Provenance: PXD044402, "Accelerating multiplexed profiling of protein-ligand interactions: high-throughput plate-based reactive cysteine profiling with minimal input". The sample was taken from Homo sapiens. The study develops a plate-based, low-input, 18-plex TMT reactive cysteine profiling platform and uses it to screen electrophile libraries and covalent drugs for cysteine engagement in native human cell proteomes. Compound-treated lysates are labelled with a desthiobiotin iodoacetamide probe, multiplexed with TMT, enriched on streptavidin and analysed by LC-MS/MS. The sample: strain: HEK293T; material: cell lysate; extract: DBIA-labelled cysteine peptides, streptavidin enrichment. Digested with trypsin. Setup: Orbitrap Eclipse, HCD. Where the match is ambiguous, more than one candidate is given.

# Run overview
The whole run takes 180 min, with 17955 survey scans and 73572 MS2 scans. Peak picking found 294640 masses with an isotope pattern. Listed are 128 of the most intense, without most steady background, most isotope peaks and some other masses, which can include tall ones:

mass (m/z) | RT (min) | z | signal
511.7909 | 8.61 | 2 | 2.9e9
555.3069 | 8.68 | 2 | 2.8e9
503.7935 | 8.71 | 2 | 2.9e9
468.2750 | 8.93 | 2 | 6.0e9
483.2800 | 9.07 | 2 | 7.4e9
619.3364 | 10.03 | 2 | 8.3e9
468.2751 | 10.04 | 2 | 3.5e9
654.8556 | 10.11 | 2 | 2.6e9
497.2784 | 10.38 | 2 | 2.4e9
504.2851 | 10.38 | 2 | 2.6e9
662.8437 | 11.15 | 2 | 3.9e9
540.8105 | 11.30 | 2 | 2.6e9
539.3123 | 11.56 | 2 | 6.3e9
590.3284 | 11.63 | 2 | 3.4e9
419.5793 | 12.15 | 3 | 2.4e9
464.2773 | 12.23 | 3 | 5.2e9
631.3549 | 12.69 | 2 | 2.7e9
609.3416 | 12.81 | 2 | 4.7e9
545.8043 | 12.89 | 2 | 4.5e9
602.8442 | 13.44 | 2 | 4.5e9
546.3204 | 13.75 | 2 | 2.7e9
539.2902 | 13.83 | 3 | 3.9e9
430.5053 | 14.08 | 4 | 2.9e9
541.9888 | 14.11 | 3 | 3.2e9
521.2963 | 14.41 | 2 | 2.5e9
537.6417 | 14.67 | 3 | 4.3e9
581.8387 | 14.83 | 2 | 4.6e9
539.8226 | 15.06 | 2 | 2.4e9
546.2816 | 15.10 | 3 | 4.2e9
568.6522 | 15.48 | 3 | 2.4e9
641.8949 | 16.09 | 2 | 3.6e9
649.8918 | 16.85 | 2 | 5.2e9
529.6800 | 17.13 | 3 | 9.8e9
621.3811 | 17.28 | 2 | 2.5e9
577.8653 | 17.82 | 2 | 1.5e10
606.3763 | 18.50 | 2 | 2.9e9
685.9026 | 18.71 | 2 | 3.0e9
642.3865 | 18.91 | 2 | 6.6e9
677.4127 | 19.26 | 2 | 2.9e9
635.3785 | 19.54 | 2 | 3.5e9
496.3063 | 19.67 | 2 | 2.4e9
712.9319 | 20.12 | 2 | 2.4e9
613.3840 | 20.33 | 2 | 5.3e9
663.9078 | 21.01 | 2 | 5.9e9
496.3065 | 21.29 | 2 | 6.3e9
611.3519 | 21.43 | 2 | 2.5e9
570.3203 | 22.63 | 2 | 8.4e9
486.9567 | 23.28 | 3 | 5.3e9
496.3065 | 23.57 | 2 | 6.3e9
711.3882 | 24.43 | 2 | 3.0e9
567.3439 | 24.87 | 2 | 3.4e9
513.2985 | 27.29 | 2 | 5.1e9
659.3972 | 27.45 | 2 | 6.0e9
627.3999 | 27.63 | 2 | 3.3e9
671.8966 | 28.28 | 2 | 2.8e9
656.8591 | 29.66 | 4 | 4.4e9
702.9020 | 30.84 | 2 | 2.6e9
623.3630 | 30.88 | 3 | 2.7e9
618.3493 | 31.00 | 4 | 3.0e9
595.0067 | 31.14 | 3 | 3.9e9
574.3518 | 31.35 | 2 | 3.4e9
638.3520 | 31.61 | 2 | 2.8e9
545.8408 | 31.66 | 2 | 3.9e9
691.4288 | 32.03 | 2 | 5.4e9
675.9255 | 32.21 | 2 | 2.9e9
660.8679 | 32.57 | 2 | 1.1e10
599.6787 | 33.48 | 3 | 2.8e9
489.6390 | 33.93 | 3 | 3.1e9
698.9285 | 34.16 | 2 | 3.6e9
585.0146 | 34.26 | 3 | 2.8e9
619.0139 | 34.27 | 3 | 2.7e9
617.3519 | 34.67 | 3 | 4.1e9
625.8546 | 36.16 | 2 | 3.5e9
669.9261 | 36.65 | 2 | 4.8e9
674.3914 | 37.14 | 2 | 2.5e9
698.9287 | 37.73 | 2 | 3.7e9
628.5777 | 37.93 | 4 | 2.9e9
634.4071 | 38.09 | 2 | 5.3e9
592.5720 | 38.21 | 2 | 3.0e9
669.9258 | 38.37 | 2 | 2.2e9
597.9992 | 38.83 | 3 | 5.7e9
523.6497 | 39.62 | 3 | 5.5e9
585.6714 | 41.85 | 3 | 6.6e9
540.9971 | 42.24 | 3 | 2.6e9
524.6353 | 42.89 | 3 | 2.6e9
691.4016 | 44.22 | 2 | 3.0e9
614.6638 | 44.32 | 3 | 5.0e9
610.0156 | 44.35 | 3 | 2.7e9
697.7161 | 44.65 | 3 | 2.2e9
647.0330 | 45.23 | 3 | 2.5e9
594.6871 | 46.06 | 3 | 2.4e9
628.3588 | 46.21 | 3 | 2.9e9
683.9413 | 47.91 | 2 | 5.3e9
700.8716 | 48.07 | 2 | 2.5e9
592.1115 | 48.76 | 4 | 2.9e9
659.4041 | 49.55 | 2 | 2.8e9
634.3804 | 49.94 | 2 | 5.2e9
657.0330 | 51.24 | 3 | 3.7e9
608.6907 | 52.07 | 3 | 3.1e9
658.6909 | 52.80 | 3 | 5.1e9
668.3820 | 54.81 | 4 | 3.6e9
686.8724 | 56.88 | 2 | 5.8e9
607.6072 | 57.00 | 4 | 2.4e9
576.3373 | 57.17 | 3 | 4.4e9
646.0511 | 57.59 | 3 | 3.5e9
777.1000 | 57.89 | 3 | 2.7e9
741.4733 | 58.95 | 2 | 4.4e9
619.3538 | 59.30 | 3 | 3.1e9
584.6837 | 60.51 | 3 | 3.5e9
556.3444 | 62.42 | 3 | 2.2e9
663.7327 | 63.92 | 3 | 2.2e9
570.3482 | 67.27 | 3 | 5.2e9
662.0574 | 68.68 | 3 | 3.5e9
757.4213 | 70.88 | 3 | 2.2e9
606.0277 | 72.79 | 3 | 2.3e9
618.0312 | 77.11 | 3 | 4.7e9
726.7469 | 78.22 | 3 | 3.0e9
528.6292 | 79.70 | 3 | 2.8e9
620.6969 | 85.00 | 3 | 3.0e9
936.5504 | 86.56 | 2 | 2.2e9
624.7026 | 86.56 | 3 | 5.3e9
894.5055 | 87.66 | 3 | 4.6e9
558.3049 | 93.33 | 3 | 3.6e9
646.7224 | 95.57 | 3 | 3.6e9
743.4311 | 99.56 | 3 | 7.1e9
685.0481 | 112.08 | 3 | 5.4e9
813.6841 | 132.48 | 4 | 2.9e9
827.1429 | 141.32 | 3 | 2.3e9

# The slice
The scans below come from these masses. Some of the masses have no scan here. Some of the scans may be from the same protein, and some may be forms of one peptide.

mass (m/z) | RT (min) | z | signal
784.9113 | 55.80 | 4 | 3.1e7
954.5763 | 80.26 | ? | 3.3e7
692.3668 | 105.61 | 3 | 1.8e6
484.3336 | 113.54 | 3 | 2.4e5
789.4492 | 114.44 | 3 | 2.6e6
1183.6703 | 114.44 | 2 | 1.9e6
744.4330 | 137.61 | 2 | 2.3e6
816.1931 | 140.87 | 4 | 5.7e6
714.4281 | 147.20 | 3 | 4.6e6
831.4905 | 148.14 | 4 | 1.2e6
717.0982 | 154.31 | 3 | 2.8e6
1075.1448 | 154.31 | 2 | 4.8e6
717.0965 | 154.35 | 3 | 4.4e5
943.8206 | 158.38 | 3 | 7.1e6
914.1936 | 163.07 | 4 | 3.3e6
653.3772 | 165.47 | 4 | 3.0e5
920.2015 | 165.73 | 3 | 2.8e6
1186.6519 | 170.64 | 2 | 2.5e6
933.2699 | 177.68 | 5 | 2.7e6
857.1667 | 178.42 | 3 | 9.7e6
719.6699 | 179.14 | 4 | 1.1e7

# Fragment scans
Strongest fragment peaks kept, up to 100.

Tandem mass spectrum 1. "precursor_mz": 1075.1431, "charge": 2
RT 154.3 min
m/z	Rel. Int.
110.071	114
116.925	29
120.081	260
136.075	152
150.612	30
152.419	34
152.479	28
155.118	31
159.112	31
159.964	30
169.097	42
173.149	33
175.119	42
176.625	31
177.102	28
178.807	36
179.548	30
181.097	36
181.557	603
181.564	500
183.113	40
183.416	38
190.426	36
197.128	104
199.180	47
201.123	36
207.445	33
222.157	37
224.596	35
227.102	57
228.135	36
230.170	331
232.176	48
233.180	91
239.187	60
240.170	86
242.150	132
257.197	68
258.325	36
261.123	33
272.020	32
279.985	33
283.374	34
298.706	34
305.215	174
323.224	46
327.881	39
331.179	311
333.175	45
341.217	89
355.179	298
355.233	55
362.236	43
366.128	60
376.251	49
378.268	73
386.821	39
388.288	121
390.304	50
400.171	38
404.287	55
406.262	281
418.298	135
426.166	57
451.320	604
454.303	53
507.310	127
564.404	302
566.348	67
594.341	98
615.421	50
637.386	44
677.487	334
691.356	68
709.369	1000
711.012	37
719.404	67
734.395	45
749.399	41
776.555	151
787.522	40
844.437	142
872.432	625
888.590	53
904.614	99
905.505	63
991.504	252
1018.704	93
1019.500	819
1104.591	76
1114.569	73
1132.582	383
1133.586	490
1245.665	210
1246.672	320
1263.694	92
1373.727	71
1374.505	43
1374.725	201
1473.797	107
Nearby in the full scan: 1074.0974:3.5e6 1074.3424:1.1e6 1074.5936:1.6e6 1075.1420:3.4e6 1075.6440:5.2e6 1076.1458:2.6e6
Marked peaks: 120.081: immonium F | 136.075: immonium Y | 228.135: int QV | 242.150: int LQ | 305.215: cleaved tag | 341.217: int LQV | 355.233: int LLQ | 366.128: int SDY | 378.268: a1 | 406.262: b1 | 426.166: int DYF | 451.320: y1 | 454.303: int LLQV | 507.310: b2 | 564.404: y2 | 566.348: a3 | 594.341: b3 | 677.487: y3 | 691.356: b4-H2O | 709.369: b4 | 776.555: y4 | 844.437: a5 | 872.432: b5 | 904.614: y5 | 991.504: a6 | 1019.500: b6 | 1104.591: a7 | 1114.569: b7-H2O | 1132.582: b7 | 1133.586: b7 M+1 | 1245.665: b8 | 1246.672: b8 M+1 | 1373.727: b9
Top hit: [TMTpro]-TTSDYFLLQVLLK[TMTpro]
Match confidence: near certain
Competing matches: none found
Protein: SUMO-activating enzyme subunit 1 (SAE1, Q9UBE0)

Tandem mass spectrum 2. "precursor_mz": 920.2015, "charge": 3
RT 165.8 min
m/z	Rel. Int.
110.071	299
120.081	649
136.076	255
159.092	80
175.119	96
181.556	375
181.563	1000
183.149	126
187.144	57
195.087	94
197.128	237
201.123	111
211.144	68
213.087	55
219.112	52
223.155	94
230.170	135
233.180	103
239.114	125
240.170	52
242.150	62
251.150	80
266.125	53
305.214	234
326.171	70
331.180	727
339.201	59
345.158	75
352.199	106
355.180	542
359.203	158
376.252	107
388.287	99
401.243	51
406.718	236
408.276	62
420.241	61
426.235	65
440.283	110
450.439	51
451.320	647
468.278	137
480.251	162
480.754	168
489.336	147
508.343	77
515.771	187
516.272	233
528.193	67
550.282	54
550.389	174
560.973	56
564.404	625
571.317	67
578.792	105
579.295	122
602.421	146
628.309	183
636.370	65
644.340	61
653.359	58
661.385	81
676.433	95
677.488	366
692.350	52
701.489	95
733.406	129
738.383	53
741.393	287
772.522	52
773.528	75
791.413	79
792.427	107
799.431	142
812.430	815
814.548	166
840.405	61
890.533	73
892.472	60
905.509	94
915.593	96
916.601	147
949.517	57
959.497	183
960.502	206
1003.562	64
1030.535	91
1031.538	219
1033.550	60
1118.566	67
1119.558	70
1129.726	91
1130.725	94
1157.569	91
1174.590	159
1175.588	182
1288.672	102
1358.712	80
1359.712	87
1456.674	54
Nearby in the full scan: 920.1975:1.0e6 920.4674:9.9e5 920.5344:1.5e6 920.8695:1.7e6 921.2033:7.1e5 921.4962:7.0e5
Marked peaks: 110.071: immonium H | 120.081: immonium F | 136.076: immonium Y | 242.150: int GLA | 305.214: cleaved tag | 345.158: int C[Carbamidomethyl]LA | 352.199: int ITH | 440.283: a1 | 451.320: y1 | 468.278: b1 | 564.404: y2 | 628.309: b2 | 677.488: y3 | 741.393: b3 | 812.430: b4 | 814.548: y4 | 915.593: y5 | 959.497: b5 | 960.502: b5 M+1 | 1030.535: b6 | 1129.726: y7 | 1130.725: y7 M+1 | 1174.590: b8 | 1175.588: b8 M+1 | 1358.712: b10 | 1359.712: b10 M+1
Top hit: [TMTpro]-YC[Carbamidomethyl]LAFASGLAATVTITHLLK[TMTpro]
Match confidence: near certain
Competing matches: none found
Protein: Cystathionine gamma-lyase (CTH, P32929)

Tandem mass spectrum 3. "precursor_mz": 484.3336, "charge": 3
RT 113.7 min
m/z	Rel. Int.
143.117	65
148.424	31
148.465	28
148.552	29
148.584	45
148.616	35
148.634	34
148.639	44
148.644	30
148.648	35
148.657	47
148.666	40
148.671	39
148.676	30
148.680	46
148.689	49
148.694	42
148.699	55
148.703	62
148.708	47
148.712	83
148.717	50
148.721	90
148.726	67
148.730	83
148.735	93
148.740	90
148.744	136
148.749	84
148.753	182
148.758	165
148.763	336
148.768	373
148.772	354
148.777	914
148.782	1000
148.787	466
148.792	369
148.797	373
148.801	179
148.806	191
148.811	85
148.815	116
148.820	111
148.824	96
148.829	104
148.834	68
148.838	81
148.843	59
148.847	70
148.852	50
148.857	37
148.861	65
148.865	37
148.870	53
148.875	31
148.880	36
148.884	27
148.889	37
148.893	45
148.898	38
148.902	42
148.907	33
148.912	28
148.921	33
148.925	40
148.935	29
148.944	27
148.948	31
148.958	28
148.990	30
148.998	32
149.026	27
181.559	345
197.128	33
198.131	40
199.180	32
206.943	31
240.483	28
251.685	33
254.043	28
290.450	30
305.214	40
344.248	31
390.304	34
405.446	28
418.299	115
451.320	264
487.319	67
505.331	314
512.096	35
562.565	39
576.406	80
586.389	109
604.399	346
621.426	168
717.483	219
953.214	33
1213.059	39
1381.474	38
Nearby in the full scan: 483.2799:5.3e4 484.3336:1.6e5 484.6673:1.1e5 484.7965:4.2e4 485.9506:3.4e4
Marked peaks: 305.214: cleaved tag | 390.304: a1 | 418.299: b1 | 451.320: y1 | 487.319: b2-H2O | 505.331: b2 | 576.406: a3 | 586.389: b3-H2O | 604.399: b3 | 621.426: y3 | 717.483: b4
Top hit: [TMTpro]-LSVLLGLK[TMTpro]
Match confidence: very likely
Competing matches: none found
Protein: ADP-ribosylation factor-like protein 6 (ARL6, Q9H0F7)

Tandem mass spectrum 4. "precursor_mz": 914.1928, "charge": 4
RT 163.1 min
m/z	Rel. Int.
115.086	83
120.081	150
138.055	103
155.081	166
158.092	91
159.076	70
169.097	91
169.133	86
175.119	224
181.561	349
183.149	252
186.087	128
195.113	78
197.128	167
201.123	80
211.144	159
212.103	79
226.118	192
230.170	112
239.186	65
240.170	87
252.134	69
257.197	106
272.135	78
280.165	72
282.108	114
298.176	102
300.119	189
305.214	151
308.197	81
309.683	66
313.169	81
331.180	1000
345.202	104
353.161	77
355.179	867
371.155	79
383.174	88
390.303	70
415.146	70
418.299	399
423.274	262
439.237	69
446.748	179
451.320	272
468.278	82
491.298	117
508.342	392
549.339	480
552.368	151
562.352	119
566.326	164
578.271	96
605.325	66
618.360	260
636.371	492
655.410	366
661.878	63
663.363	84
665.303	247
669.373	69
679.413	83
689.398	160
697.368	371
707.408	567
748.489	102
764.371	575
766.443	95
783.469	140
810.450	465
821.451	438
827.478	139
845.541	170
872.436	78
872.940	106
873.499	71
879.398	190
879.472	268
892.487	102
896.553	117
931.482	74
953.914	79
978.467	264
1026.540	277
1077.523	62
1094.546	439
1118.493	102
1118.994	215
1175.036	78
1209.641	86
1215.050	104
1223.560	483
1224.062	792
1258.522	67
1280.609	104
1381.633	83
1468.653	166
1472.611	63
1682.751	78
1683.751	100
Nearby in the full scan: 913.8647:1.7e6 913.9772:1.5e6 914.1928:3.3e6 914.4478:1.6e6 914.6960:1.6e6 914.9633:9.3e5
Marked peaks: 120.081: immonium F | 305.214: cleaved tag | 390.303: a1 | 418.299: b1 | 549.339: b2 | 618.360: b3-H2O | 636.371: b3 | 679.413: a4 | 689.398: b4-H2O | 707.408: b4 | 821.451: b5 | 892.487: b6 | 1077.523: b8-NH3 | 1094.546: b8
Top hit: [TMTpro]-LMSANASDLPLNIEC[Carbamidomethyl]FM[Oxidation]NDLDVSSK[TMTpro]MN
Match confidence: toss-up
Competing matches: [TMTpro]-LMSANASDLPLNIEC[Carbamidomethyl]FMNDLDVSSK[TMTpro]M[Oxidation]N, long shot
Protein: Heat shock 70 kDa protein 4L (HSPA4L, O95757)

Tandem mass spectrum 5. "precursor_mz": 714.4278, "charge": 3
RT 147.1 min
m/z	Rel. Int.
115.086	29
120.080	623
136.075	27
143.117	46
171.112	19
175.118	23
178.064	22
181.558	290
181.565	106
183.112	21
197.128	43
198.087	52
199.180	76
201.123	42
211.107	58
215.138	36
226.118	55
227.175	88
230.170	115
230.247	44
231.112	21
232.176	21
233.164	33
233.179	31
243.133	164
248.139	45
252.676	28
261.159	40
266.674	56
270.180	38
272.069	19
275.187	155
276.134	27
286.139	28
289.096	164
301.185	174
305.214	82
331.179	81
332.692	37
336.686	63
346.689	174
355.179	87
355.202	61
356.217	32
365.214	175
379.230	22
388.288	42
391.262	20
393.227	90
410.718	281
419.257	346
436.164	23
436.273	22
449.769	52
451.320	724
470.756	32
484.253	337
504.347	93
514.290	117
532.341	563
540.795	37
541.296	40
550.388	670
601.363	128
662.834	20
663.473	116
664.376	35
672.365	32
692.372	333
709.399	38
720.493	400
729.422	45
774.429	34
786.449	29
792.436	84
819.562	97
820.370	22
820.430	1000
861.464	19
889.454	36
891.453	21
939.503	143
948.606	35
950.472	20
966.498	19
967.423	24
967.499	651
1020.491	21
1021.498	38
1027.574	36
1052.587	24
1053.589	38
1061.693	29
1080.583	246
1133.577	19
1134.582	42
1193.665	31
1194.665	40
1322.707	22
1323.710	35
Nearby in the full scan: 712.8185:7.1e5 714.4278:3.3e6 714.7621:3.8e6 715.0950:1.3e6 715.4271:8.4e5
Marked peaks: 120.080: immonium F | 143.117: int GI-CO | 171.112: int GI | 199.180: int LL-CO | 215.138: int LE-CO | 227.175: int LL | 233.164: int FL-CO | 243.133: int LE | 248.139: int QF-CO | 261.159: int FL | 270.180: int VGI | 276.134: int QF | 286.139: int EVG | 289.096: int C[Carbamidomethyl]Q | 305.214: cleaved tag | 356.217: int LLE | 391.262: a1 | 419.257: b1 | 436.164: int C[Carbamidomethyl]QF | 451.320: y1 | 504.347: a2 | 532.341: b2 | 550.388: y2 | 663.473: y3 | 664.376: a3 | 692.372: b3 | 720.493: y4 | 792.436: a4 | 819.562: y5 | 820.430: b4 | 939.503: a5 | 948.606: y6 | 950.472: b5-NH3 | 967.499: b5 | 1052.587: a6 | 1061.693: y7 | 1080.583: b6 | 1193.665: b7 | 1194.665: b7 M+1 | 1322.707: b8 | 1323.710: b8 M+1
Top hit: [TMTpro]-NIC[Carbamidomethyl]QFLLEVGIVK[TMTpro]
Match confidence: near certain
Competing matches: none found
Protein: Eukaryotic translation initiation factor 1b (EIF1B, O60739)

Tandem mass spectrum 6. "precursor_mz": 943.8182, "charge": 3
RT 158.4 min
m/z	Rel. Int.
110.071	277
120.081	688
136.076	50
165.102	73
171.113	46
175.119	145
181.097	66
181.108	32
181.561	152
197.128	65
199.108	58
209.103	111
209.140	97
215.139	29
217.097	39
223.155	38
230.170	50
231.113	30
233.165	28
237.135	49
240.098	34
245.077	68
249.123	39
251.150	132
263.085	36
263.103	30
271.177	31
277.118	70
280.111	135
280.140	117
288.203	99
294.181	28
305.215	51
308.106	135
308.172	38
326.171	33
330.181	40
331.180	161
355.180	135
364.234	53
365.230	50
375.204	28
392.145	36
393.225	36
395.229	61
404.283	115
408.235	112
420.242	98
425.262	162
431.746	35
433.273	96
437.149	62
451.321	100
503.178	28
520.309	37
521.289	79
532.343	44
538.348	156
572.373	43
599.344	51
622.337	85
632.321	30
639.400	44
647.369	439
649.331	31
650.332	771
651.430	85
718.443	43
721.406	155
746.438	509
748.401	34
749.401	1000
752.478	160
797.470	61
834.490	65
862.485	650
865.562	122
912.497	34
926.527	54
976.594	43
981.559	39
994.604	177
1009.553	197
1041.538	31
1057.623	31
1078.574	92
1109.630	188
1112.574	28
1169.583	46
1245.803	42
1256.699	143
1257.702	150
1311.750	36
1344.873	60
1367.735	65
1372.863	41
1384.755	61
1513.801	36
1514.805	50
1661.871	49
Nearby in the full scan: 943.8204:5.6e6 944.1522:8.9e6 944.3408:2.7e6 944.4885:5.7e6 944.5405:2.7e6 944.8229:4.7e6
Marked peaks: 110.071: immonium H | 120.081: immonium F | 175.119: y1 | 197.128: int LT-H2O | 215.139: int LT | 223.155: int LH-CO | 245.077: int DE | 249.123: int FE-CO | 251.150: int LH | 263.103: int FD | 271.177: y2-NH3 | 277.118: int FE | 280.111: int FC[Carbamidomethyl]-CO | 288.203: y2 | 305.215: cleaved tag | 308.106: int FC[Carbamidomethyl] | 364.234: int LLH | 392.145: int FDE | 408.235: y3-NH3 | 420.242: b1 | 425.262: y3 | 437.149: int C[Carbamidomethyl]FE | 521.289: b2 | 538.348: y4 | 622.337: a3 | 632.321: b3-H2O | 650.332: b3 | 651.430: y5 | 721.406: a4 | 748.401: y12-H2O++ | 749.401: b4 | 752.478: y6 | 834.490: a5 | 862.485: b5 | 865.562: y7 | 976.594: y8-H2O | 981.559: a6 | 994.604: y8 | 1009.553: b6 | 1109.630: y9 | 1169.583: b7 | 1256.699: y10 | 1257.702: y10 M+1 | 1367.735: y11-NH3 | 1384.755: y11 | 1513.801: y12 | 1514.805: y12 M+1
Top hit: [TMTpro]-DTEVLFC[Carbamidomethyl]FEQFDELTLLHLR
Match confidence: near certain
Competing matches: none found
Protein: Heat shock protein 75 kDa, mitochondrial (TRAP1, Q12931)

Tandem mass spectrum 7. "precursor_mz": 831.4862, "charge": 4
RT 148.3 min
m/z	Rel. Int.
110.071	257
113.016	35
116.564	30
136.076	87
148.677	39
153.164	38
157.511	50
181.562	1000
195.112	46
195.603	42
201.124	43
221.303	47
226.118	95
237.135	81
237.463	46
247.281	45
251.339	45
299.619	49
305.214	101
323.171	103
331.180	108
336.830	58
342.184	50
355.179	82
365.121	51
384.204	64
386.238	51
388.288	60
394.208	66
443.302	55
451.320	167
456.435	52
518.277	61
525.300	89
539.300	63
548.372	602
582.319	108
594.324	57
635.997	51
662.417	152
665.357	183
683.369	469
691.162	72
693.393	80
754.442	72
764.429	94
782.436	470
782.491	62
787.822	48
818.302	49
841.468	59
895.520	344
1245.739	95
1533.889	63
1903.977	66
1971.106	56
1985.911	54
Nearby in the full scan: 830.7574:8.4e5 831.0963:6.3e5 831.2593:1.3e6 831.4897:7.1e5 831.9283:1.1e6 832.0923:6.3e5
Marked peaks: 110.071: immonium H | 136.076: immonium Y | 195.112: int PP | 201.124: int TV | 226.118: int PQ | 237.135: int HV | 305.214: cleaved tag | 323.171: int PPQ | 384.204: int VFH | 394.208: int PPQA | 451.320: y1 | 525.300: b2 | 548.372: y2 | 582.319: b3 | 594.324: int PPQASL | 662.417: y3 | 665.357: b4-H2O | 683.369: b4 | 754.442: a5 | 764.429: b5-H2O | 782.436: b5 | 895.520: b6 | 1971.106: b16
Top hit: [TMTpro]-GYGTVIPPQASLVFHVLLIDVHNPK[TMTpro]
Match confidence: very likely
Competing matches: none found
Protein: Peptidyl-prolyl cis-trans isomerase FKBP10 (FKBP10, Q96AY3)

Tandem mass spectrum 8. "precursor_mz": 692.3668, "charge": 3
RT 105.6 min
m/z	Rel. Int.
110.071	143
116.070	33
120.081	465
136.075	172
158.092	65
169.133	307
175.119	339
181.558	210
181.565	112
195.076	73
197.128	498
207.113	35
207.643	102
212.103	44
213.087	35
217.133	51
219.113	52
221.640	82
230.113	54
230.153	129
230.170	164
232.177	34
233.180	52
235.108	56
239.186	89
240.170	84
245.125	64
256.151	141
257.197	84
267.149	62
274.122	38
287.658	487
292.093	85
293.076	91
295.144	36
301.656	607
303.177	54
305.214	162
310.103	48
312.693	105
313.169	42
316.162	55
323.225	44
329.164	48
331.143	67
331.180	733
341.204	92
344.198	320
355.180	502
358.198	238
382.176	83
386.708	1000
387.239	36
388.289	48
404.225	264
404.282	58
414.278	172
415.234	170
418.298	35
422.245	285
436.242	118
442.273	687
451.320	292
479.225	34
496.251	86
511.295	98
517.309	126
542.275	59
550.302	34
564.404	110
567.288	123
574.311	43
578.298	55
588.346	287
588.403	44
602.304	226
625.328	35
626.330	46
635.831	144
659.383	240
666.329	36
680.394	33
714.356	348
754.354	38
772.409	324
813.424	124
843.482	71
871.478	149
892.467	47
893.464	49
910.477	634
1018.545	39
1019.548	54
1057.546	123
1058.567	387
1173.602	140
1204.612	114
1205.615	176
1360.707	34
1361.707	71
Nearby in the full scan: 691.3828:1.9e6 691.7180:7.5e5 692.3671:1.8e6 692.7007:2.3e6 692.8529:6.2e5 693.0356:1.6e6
Marked peaks: 110.071: immonium H | 120.081: immonium F | 136.075: immonium Y | 158.092: y1-NH3 | 169.133: int PV-CO | 175.119: y1 | 197.128: int PV | 207.113: int AY-CO | 219.113: int FA | 221.640: b1++ | 235.108: int AY | 245.125: y2-NH3 | 267.149: int FF-CO | 274.122: int C[Carbamidomethyl]L | 295.144: int FF | 301.656: b2++ | 305.214: cleaved tag | 316.162: y3-NH3 | 331.143: int C[Carbamidomethyl]LG | 344.198: int FPV | 358.198: b3++ | 382.176: int FAY | 386.708: b4++ | 414.278: a1 | 415.234: int PVFA | 436.242: b5++ | 442.273: b1 | 479.225: y4-NH3 | 496.251: y4 | 567.288: y5 | 574.311: a2 | 578.298: int PVFAY | 602.304: b2 | 714.356: y6 | 772.409: b4 | 813.424: y7 | 843.482: a5 | 871.478: b5 | 892.467: y8-H2O | 893.464: y8-H2O M+1 | 910.477: y8 | 1018.545: b6 | 1057.546: y9 | 1204.612: y10 | 1360.707: y12
Top hit: [TMTpro]-HC[Carbamidomethyl]LGVFFPVFAYASR
Match confidence: near certain
Competing matches: none found
Protein: Condensin complex subunit 3 (NCAPG, Q9BPX3)

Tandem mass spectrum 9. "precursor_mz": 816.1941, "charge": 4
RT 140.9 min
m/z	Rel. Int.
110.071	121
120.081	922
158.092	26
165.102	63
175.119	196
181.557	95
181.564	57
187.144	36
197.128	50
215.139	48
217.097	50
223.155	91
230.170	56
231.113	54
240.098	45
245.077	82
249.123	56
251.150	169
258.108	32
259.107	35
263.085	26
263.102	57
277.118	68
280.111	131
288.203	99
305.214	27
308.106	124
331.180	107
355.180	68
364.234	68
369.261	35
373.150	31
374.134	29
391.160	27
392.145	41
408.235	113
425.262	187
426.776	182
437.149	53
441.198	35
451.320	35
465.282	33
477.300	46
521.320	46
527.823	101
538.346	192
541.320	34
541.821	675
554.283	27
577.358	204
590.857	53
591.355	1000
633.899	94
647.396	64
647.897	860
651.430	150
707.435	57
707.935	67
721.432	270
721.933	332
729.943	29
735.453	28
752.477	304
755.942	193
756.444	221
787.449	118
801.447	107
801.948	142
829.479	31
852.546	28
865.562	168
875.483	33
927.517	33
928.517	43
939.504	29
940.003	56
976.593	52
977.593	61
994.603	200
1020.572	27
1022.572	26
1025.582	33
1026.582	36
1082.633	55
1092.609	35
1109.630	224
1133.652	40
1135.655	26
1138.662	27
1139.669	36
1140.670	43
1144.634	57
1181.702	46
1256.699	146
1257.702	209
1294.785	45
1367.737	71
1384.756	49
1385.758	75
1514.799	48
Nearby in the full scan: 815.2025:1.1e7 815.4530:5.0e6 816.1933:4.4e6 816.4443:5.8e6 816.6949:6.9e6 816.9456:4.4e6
Relative to scan 6, the neutral mass is about 432.31 Da heavier. The peaks in common include scan 6's y4, y5, y6, y7, y8, y9, y10 and y11. Shifted by that mass: scan 6's b1 to 852.546 (b2 here), b3 to 1082.633 (b4 here), b4 to 1181.702 (b5 here), b5 to 1294.785 (b6 here).
Marked peaks: 110.071: immonium H | 120.081: immonium F | 158.092: y1-NH3 | 175.119: y1 | 187.144: int LT-CO | 197.128: int LT-H2O | 215.139: int LT | 223.155: int LH-CO | 240.098: int EQ-H2O | 245.077: int DE | 249.123: int FE-CO | 251.150: int LH | 258.108: int EQ | 259.107: int FE-H2O | 263.102: int FD | 277.118: int FE | 280.111: int FC[Carbamidomethyl]-CO | 288.203: y2 | 305.214: cleaved tag | 308.106: int FC[Carbamidomethyl] | 364.234: int LLH | 369.261: b1++ | 374.134: int FDE-H2O | 391.160: int QFD | 392.145: int FDE | 408.235: y3-NH3 | 425.262: y3 | 426.776: b2++ | 437.149: int C[Carbamidomethyl]FE | 465.282: int TLLH | 477.300: b3++ | 521.320: y4-NH3 | 538.346: y4 | 541.821: b4++ | 591.355: b5++ | 647.897: b6++ | 651.430: y5 | 721.432: b7++ | 721.933: b7++ M+1 | 735.453: y6-NH3 | 752.477: y6 | 801.447: b8++ | 801.948: b8++ M+1 | 852.546: b2 | 865.562: y7 | 939.504: b10++ | 940.003: b10++ M+1 | 976.593: y8-H2O | 977.593: y8-H2O M+1 | 994.603: y8 | 1082.633: b4 | 1092.609: y9-NH3 | 1109.630: y9 | 1181.702: b5 | 1256.699: y10 | 1257.702: y10 M+1 | 1294.785: b6 | 1367.737: y11-NH3 | 1384.756: y11 | 1385.758: y11 M+1
Top hit: [TMTpro]-K[TMTpro]DTEVLFC[Carbamidomethyl]FEQFDELTLLHLR
Match confidence: near certain
Competing matches: none found
Protein: Heat shock protein 75 kDa, mitochondrial (TRAP1, Q12931)

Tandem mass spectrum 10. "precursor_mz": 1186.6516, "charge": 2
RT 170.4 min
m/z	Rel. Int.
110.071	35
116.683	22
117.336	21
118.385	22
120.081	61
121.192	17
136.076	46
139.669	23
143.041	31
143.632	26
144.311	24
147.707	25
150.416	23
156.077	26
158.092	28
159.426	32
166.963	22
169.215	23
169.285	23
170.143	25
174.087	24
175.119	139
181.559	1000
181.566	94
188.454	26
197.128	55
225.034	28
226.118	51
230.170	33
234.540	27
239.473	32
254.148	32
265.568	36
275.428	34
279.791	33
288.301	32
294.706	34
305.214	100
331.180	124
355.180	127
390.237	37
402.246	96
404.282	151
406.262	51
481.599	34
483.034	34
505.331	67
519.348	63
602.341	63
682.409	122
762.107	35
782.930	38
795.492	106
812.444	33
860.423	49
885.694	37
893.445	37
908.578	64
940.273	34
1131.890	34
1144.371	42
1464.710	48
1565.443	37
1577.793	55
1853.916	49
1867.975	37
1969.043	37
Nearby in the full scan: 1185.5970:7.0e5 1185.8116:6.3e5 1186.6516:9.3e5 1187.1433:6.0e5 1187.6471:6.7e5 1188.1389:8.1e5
Marked peaks: 136.076: immonium Y | 158.092: y1-NH3 | 175.119: y1 | 305.214: cleaved tag | 390.237: int LYL | 406.262: b1 | 519.348: b2 | 602.341: y5 | 682.409: b3 | 795.492: b4 | 860.423: y7 | 908.578: b5 | 1464.710: y12 | 1577.793: y13
Top hit: [TMTpro]-TLYLLYAQLEEEWGLAR
Match confidence: near certain
Competing matches: none found
Protein: Pre-mRNA-splicing factor SYF1 (XAB2, Q9HCS7)

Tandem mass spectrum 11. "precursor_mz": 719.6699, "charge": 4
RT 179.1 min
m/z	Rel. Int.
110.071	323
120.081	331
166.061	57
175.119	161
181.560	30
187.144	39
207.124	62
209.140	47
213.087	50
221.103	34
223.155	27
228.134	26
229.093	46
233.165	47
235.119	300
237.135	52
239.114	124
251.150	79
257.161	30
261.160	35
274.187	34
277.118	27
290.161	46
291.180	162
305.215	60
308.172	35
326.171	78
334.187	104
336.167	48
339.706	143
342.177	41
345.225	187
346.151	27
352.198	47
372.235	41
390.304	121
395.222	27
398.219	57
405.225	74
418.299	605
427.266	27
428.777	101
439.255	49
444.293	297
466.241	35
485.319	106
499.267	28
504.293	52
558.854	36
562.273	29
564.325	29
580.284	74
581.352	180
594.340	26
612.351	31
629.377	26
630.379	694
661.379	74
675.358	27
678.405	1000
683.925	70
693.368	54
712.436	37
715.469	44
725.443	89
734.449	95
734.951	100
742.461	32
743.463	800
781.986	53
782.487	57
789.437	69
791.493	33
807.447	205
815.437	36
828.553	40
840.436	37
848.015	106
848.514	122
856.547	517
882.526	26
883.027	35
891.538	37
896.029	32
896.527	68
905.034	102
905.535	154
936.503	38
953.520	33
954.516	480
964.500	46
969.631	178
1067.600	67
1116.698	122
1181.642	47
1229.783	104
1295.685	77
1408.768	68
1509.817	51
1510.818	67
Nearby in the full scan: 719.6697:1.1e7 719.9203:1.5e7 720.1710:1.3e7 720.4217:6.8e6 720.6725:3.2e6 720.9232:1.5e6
Marked peaks: 110.071: immonium H | 120.081: immonium F | 175.119: y1 | 207.124: int PH-CO | 209.140: int HV-CO | 213.087: int PD | 221.103: int HT-H2O | 223.155: int LH-CO | 228.134: int LN | 229.093: int NN | 233.165: int IF-CO | 235.119: int PH | 237.135: int HV | 239.114: int HT | 251.150: int LH | 257.161: y2-NH3 | 261.160: int IF | 274.187: y2 | 277.118: int FE | 291.180: y5++ | 305.215: cleaved tag | 308.172: int HVA | 326.171: int PDL | 334.187: int PHV | 339.706: y6++ | 342.177: int LNN | 345.225: y3 | 352.198: int LHT | 390.304: a1 | 395.222: y7-H2O++ | 398.219: int FLH | 405.225: int PHVA | 418.299: b1 | 427.266: y4-NH3 | 439.255: int PDLI | 444.293: y4 | 466.241: int HTLN | 499.267: int FLHT | 504.293: int PHVAV | 564.325: y5-NH3 | 581.352: y5 | 630.379: b3 | 661.379: y6-NH3 | 678.405: y6 | 683.925: b9++ | 715.469: a4 | 734.449: b10++ | 734.951: b10++ M+1 | 743.463: b4 | 781.986: b11-H2O++ | 782.487: b11-H2O++ M+1 | 789.437: y7-H2O | 807.447: y7 | 828.553: a5 | 848.015: b12++ | 848.514: b12++ M+1 | 856.547: b5 | 896.029: b13-H2O++ | 896.527: b13-NH3++ | 905.034: b13++ | 905.535: b13++ M+1 | 936.503: y8-H2O | 954.516: y8 | 969.631: b6 | 1067.600: y9 | 1116.698: b7 | 1181.642: y10 | 1229.783: b8 | 1295.685: y11 | 1408.768: y12 | 1509.817: y13 | 1510.818: y13 M+1
Top hit: [TMTpro]-LPDLIIFLHTLNNIFEPHVAVR
Match confidence: near certain
Competing matches: none found
Protein: Small ribosomal subunit protein uS2m (MRPS2, Q9Y399)

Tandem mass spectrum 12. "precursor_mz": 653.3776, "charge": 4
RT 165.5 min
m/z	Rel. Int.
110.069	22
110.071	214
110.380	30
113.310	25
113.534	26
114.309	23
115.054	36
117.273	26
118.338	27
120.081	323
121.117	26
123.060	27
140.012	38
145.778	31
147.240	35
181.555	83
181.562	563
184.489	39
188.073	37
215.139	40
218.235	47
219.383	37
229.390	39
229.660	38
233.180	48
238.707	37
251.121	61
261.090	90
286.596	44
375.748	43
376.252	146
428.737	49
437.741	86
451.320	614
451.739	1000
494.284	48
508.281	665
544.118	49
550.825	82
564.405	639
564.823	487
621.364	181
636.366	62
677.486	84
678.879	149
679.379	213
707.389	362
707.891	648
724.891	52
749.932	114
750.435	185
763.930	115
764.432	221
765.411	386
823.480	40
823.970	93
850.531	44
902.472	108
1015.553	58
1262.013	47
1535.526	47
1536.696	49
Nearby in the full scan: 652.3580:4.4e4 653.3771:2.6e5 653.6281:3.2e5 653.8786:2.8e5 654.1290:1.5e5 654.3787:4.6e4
Marked peaks: 110.071: immonium H | 120.081: immonium F | 261.090: int ME | 376.252: b1 | 451.320: y1 | 451.739: b5++ | 508.281: b6++ | 564.405: y2 | 564.823: b7++ | 621.364: b8++ | 636.366: b3 | 677.486: y3 | 678.879: b9++ | 679.379: b9++ M+1 | 707.389: b10++ | 763.930: b11++ | 765.411: b4 | 902.472: b5 | 1015.553: b6
Top hit: [TMTpro]-APYEHLIIDGLFMEILK[TMTpro]
Match confidence: near certain
Competing matches: none found
Protein: E3 SUMO-protein ligase PIAS1 (PIAS1, O75925)

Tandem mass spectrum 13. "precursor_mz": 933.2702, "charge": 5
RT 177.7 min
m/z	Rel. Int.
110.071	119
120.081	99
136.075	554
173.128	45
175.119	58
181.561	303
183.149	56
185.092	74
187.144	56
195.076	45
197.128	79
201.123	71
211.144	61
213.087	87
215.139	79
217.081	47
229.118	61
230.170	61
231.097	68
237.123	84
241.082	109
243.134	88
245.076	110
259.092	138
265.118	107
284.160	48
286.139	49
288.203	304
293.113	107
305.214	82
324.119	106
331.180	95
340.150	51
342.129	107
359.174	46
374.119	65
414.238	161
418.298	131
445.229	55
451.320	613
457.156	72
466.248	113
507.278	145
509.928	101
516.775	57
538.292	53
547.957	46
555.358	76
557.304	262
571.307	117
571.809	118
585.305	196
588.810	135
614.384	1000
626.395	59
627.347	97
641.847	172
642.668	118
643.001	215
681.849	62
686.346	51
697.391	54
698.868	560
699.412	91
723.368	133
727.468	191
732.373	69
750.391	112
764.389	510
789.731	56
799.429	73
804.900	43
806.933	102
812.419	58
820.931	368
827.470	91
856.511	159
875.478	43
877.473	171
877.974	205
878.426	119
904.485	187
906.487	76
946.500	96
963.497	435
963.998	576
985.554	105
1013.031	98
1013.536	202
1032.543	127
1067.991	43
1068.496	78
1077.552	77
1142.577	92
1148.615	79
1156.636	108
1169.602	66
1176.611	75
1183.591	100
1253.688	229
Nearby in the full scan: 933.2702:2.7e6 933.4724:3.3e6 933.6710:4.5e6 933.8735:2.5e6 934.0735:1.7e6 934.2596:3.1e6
Marked peaks: 110.071: immonium H | 136.075: immonium Y | 173.128: int TV-CO | 187.144: int TI-CO | 197.128: int TI-H2O | 201.123: int TV | 213.087: int ET-H2O | 215.139: int TI | 217.081: int DE-CO | 229.118: int VE | 231.097: int ET | 237.123: int TY-CO | 241.082: int EE-H2O | 243.134: int IE | 245.076: int DE | 259.092: int EE | 265.118: int TY | 286.139: int LGD | 293.113: int YE | 305.214: cleaved tag | 359.174: int LNM | 374.119: int DEE | 418.298: b1 | 445.229: int TTIE | 451.320: y1 | 466.248: b9+++ | 509.928: b10+++ | 516.775: b6++ | 555.358: b2 | 585.305: b7++ | 614.384: y2 | 626.395: b3 | 641.847: b8++ | 642.668: b14+++ | 643.001: b14+++ M+1 | 698.868: b9++ | 727.468: y3 | 764.389: b10++ | 812.419: b11-NH3++ | 820.931: b11++ | 856.511: y4 | 877.473: b12++ | 877.974: b12++ M+1 | 904.485: b5 | 963.497: b14++ | 963.998: b14++ M+1 | 985.554: y5 | 1013.031: b15++ | 1013.536: b15++ M+1 | 1032.543: b6 | 1077.552: b16++ | 1148.615: y6 | 1169.602: b7 | 1183.591: b18-H2O++
Top hit: [TMTpro]-LHAYDQHLNMILGDVEETVTTIEIDEETYEEIYK[TMTpro]
Match confidence: near certain
Competing matches: none found
Protein: U6 snRNA-associated Sm-like protein LSm3 (LSM3, P62310)

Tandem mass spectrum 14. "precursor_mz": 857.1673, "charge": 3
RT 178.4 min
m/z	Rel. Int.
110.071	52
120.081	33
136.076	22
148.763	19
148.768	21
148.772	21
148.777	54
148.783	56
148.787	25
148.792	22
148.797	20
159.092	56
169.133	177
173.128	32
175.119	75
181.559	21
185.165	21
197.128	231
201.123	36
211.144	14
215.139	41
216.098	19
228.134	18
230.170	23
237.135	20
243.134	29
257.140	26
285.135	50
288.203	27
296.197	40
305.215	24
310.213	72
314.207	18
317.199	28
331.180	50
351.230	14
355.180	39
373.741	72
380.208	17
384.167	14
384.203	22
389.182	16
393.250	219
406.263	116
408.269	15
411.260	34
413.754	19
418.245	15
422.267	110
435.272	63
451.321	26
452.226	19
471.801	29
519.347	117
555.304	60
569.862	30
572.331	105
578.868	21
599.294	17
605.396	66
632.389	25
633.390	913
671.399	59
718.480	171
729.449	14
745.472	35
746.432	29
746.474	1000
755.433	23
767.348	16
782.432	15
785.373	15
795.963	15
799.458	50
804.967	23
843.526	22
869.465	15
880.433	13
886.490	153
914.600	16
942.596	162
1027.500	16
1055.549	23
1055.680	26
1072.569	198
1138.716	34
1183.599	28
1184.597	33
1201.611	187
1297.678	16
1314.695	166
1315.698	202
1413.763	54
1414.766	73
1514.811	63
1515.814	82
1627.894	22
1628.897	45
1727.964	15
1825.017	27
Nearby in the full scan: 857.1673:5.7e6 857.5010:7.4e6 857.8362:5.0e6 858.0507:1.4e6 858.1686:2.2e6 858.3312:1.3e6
Marked peaks: 110.071: immonium H | 120.081: immonium F | 159.092: immonium W | 169.133: int PV-CO | 173.128: int TV-CO | 175.119: y1 | 197.128: int PV | 201.123: int TV | 211.144: int IP | 215.139: int LT | 216.098: int SQ | 228.134: int LN | 237.135: int VH | 243.134: int IE | 257.140: int HF-CO | 285.135: int HF | 288.203: y2 | 296.197: int VLT-H2O | 305.215: cleaved tag | 310.213: int IPV | 314.207: int VLT | 384.203: int VHF | 406.263: b1 | 411.260: int PVLT | 418.245: y3-NH3 | 435.272: y3 | 452.226: int SQVH | 519.347: b2 | 555.304: y4-NH3 | 572.331: y4 | 605.396: a3 | 633.390: b3 | 671.399: y5 | 718.480: a4 | 729.449: b4-NH3 | 746.474: b4 | 782.432: y6-NH3 | 799.458: y6 | 843.526: b5 | 869.465: y7-NH3 | 886.490: y7 | 914.600: a6 | 942.596: b6 | 1055.549: y8-NH3 | 1055.680: b7 | 1072.569: y8 | 1138.716: b8-H2O | 1183.599: y9-H2O | 1184.597: y9-H2O M+1 | 1201.611: y9 | 1297.678: y10-NH3 | 1314.695: y10 | 1315.698: y10 M+1 | 1413.763: y11 | 1414.766: y11 M+1 | 1514.811: y12 | 1515.814: y12 M+1 | 1627.894: y13
Top hit: [TMTpro]-TLNIPVLTVIEWSQVHFLR
Match confidence: near certain
Competing matches: none found
Protein: Lysosome membrane protein 2 (SCARB2, Q14108)

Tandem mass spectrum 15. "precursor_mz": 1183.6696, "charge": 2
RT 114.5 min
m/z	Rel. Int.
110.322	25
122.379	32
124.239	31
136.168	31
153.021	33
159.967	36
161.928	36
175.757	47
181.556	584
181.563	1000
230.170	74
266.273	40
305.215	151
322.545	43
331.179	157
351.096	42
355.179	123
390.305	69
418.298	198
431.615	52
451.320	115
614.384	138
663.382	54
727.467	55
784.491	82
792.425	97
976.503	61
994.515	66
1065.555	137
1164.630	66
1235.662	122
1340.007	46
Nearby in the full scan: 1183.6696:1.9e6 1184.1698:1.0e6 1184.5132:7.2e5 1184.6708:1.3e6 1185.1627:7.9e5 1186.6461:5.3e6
Marked peaks: 305.215: cleaved tag | 390.305: a1 | 418.298: b1 | 451.320: y1 | 614.384: y2 | 663.382: b3 | 727.467: y3 | 784.491: y4 | 792.425: b4 | 976.503: b6-H2O | 994.515: b6 | 1065.555: b7 | 1164.630: b8 | 1235.662: b9
Top hit: [TMTpro]-LMNETTAVALAYGIYK[TMTpro]
Match confidence: near certain
Competing matches: none found
Protein: Heat shock 70 kDa protein 4L (HSPA4L, O95757) (or a close relative)

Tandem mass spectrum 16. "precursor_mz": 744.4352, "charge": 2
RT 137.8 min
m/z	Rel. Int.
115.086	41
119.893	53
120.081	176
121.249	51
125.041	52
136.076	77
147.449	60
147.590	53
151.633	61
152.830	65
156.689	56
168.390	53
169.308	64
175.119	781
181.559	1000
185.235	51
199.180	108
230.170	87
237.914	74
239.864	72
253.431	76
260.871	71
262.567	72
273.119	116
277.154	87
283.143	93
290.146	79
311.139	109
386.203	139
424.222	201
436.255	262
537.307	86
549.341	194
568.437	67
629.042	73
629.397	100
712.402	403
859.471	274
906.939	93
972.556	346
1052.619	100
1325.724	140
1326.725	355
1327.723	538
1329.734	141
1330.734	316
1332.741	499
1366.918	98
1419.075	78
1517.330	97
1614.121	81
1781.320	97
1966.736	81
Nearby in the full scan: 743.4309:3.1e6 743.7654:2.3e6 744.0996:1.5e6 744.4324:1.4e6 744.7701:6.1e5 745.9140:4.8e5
Marked peaks: 120.081: immonium F | 136.076: immonium Y | 175.119: y1 | 273.119: y2-NH3 | 290.146: y2 | 386.203: y3-NH3 | 424.222: int IYF | 436.255: b1 | 537.307: int IYFL | 549.341: b2 | 629.397: y5 | 712.402: b3 | 859.471: b4 | 972.556: b5 | 1052.619: y8
Top hit: [TMTpro]-MIYFLLLDR
Match confidence: near certain
Competing matches: none found
Protein: Serine/threonine-protein kinase BRSK2 (BRSK2, Q8IWQ3)

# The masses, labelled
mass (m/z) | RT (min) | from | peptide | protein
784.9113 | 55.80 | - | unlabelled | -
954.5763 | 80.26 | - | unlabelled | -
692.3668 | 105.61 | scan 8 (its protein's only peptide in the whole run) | [TMTpro]-HC[Carbamidomethyl]LGVFFPVFAYASR | NCAPG (rests on one peptide)
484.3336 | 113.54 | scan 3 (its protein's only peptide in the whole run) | [TMTpro]-LSVLLGLK[TMTpro] | ARL6 (rests on one peptide)
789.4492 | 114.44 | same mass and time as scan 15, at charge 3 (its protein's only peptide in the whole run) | [TMTpro]-LMNETTAVALAYGIYK[TMTpro] | HSPA4L (or a close relative) (rests on one peptide)
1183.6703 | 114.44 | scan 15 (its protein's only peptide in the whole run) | [TMTpro]-LMNETTAVALAYGIYK[TMTpro] | HSPA4L (or a close relative) (rests on one peptide)
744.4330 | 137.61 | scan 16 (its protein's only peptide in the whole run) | [TMTpro]-MIYFLLLDR | BRSK2 (rests on one peptide)
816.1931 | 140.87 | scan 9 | [TMTpro]-K[TMTpro]DTEVLFC[Carbamidomethyl]FEQFDELTLLHLR | TRAP1
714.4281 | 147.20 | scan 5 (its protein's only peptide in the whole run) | [TMTpro]-NIC[Carbamidomethyl]QFLLEVGIVK[TMTpro] | EIF1B (rests on one peptide)
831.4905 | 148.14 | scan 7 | [TMTpro]-GYGTVIPPQASLVFHVLLIDVHNPK[TMTpro] | FKBP10
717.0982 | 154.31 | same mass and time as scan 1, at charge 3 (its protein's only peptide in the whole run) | [TMTpro]-TTSDYFLLQVLLK[TMTpro] | SAE1 (rests on one peptide)
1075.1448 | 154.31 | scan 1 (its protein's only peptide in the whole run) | [TMTpro]-TTSDYFLLQVLLK[TMTpro] | SAE1 (rests on one peptide)
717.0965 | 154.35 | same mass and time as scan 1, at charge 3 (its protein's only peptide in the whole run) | [TMTpro]-TTSDYFLLQVLLK[TMTpro] | SAE1 (rests on one peptide)
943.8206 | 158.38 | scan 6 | [TMTpro]-DTEVLFC[Carbamidomethyl]FEQFDELTLLHLR | TRAP1
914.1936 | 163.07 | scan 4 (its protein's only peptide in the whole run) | [TMTpro]-LMSANASDLPLNIEC[Carbamidomethyl]FM[Oxidation]NDLDVSSK[TMTpro]MN (site uncertain) | HSPA4L (rests on one peptide)
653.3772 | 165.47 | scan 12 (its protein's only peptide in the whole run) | [TMTpro]-APYEHLIIDGLFMEILK[TMTpro] | PIAS1 (rests on one peptide)
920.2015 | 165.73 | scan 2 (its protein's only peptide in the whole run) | [TMTpro]-YC[Carbamidomethyl]LAFASGLAATVTITHLLK[TMTpro] | CTH (rests on one peptide)
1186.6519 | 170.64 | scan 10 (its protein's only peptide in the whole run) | [TMTpro]-TLYLLYAQLEEEWGLAR | XAB2 (rests on one peptide)
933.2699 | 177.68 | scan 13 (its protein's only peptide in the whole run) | [TMTpro]-LHAYDQHLNMILGDVEETVTTIEIDEETYEEIYK[TMTpro] | LSM3 (rests on one peptide)
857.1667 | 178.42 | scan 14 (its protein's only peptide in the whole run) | [TMTpro]-TLNIPVLTVIEWSQVHFLR | SCARB2 (rests on one peptide)
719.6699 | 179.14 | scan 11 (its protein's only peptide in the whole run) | [TMTpro]-LPDLIIFLHTLNNIFEPHVAVR | MRPS2 (rests on one peptide)

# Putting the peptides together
- Scans 4 and 15: 2 peptides of Heat shock 70 kDa protein 4L (HSPA4L, O95757). These scans cover residues 170-185 and 276-302 of its 839 residues. 1 of the peptides could also come from a close relative.
- Scans 6 and 9: 2 peptides of Heat shock protein 75 kDa, mitochondrial (TRAP1, Q12931). These scans cover residues 520-540 of its 704 residues.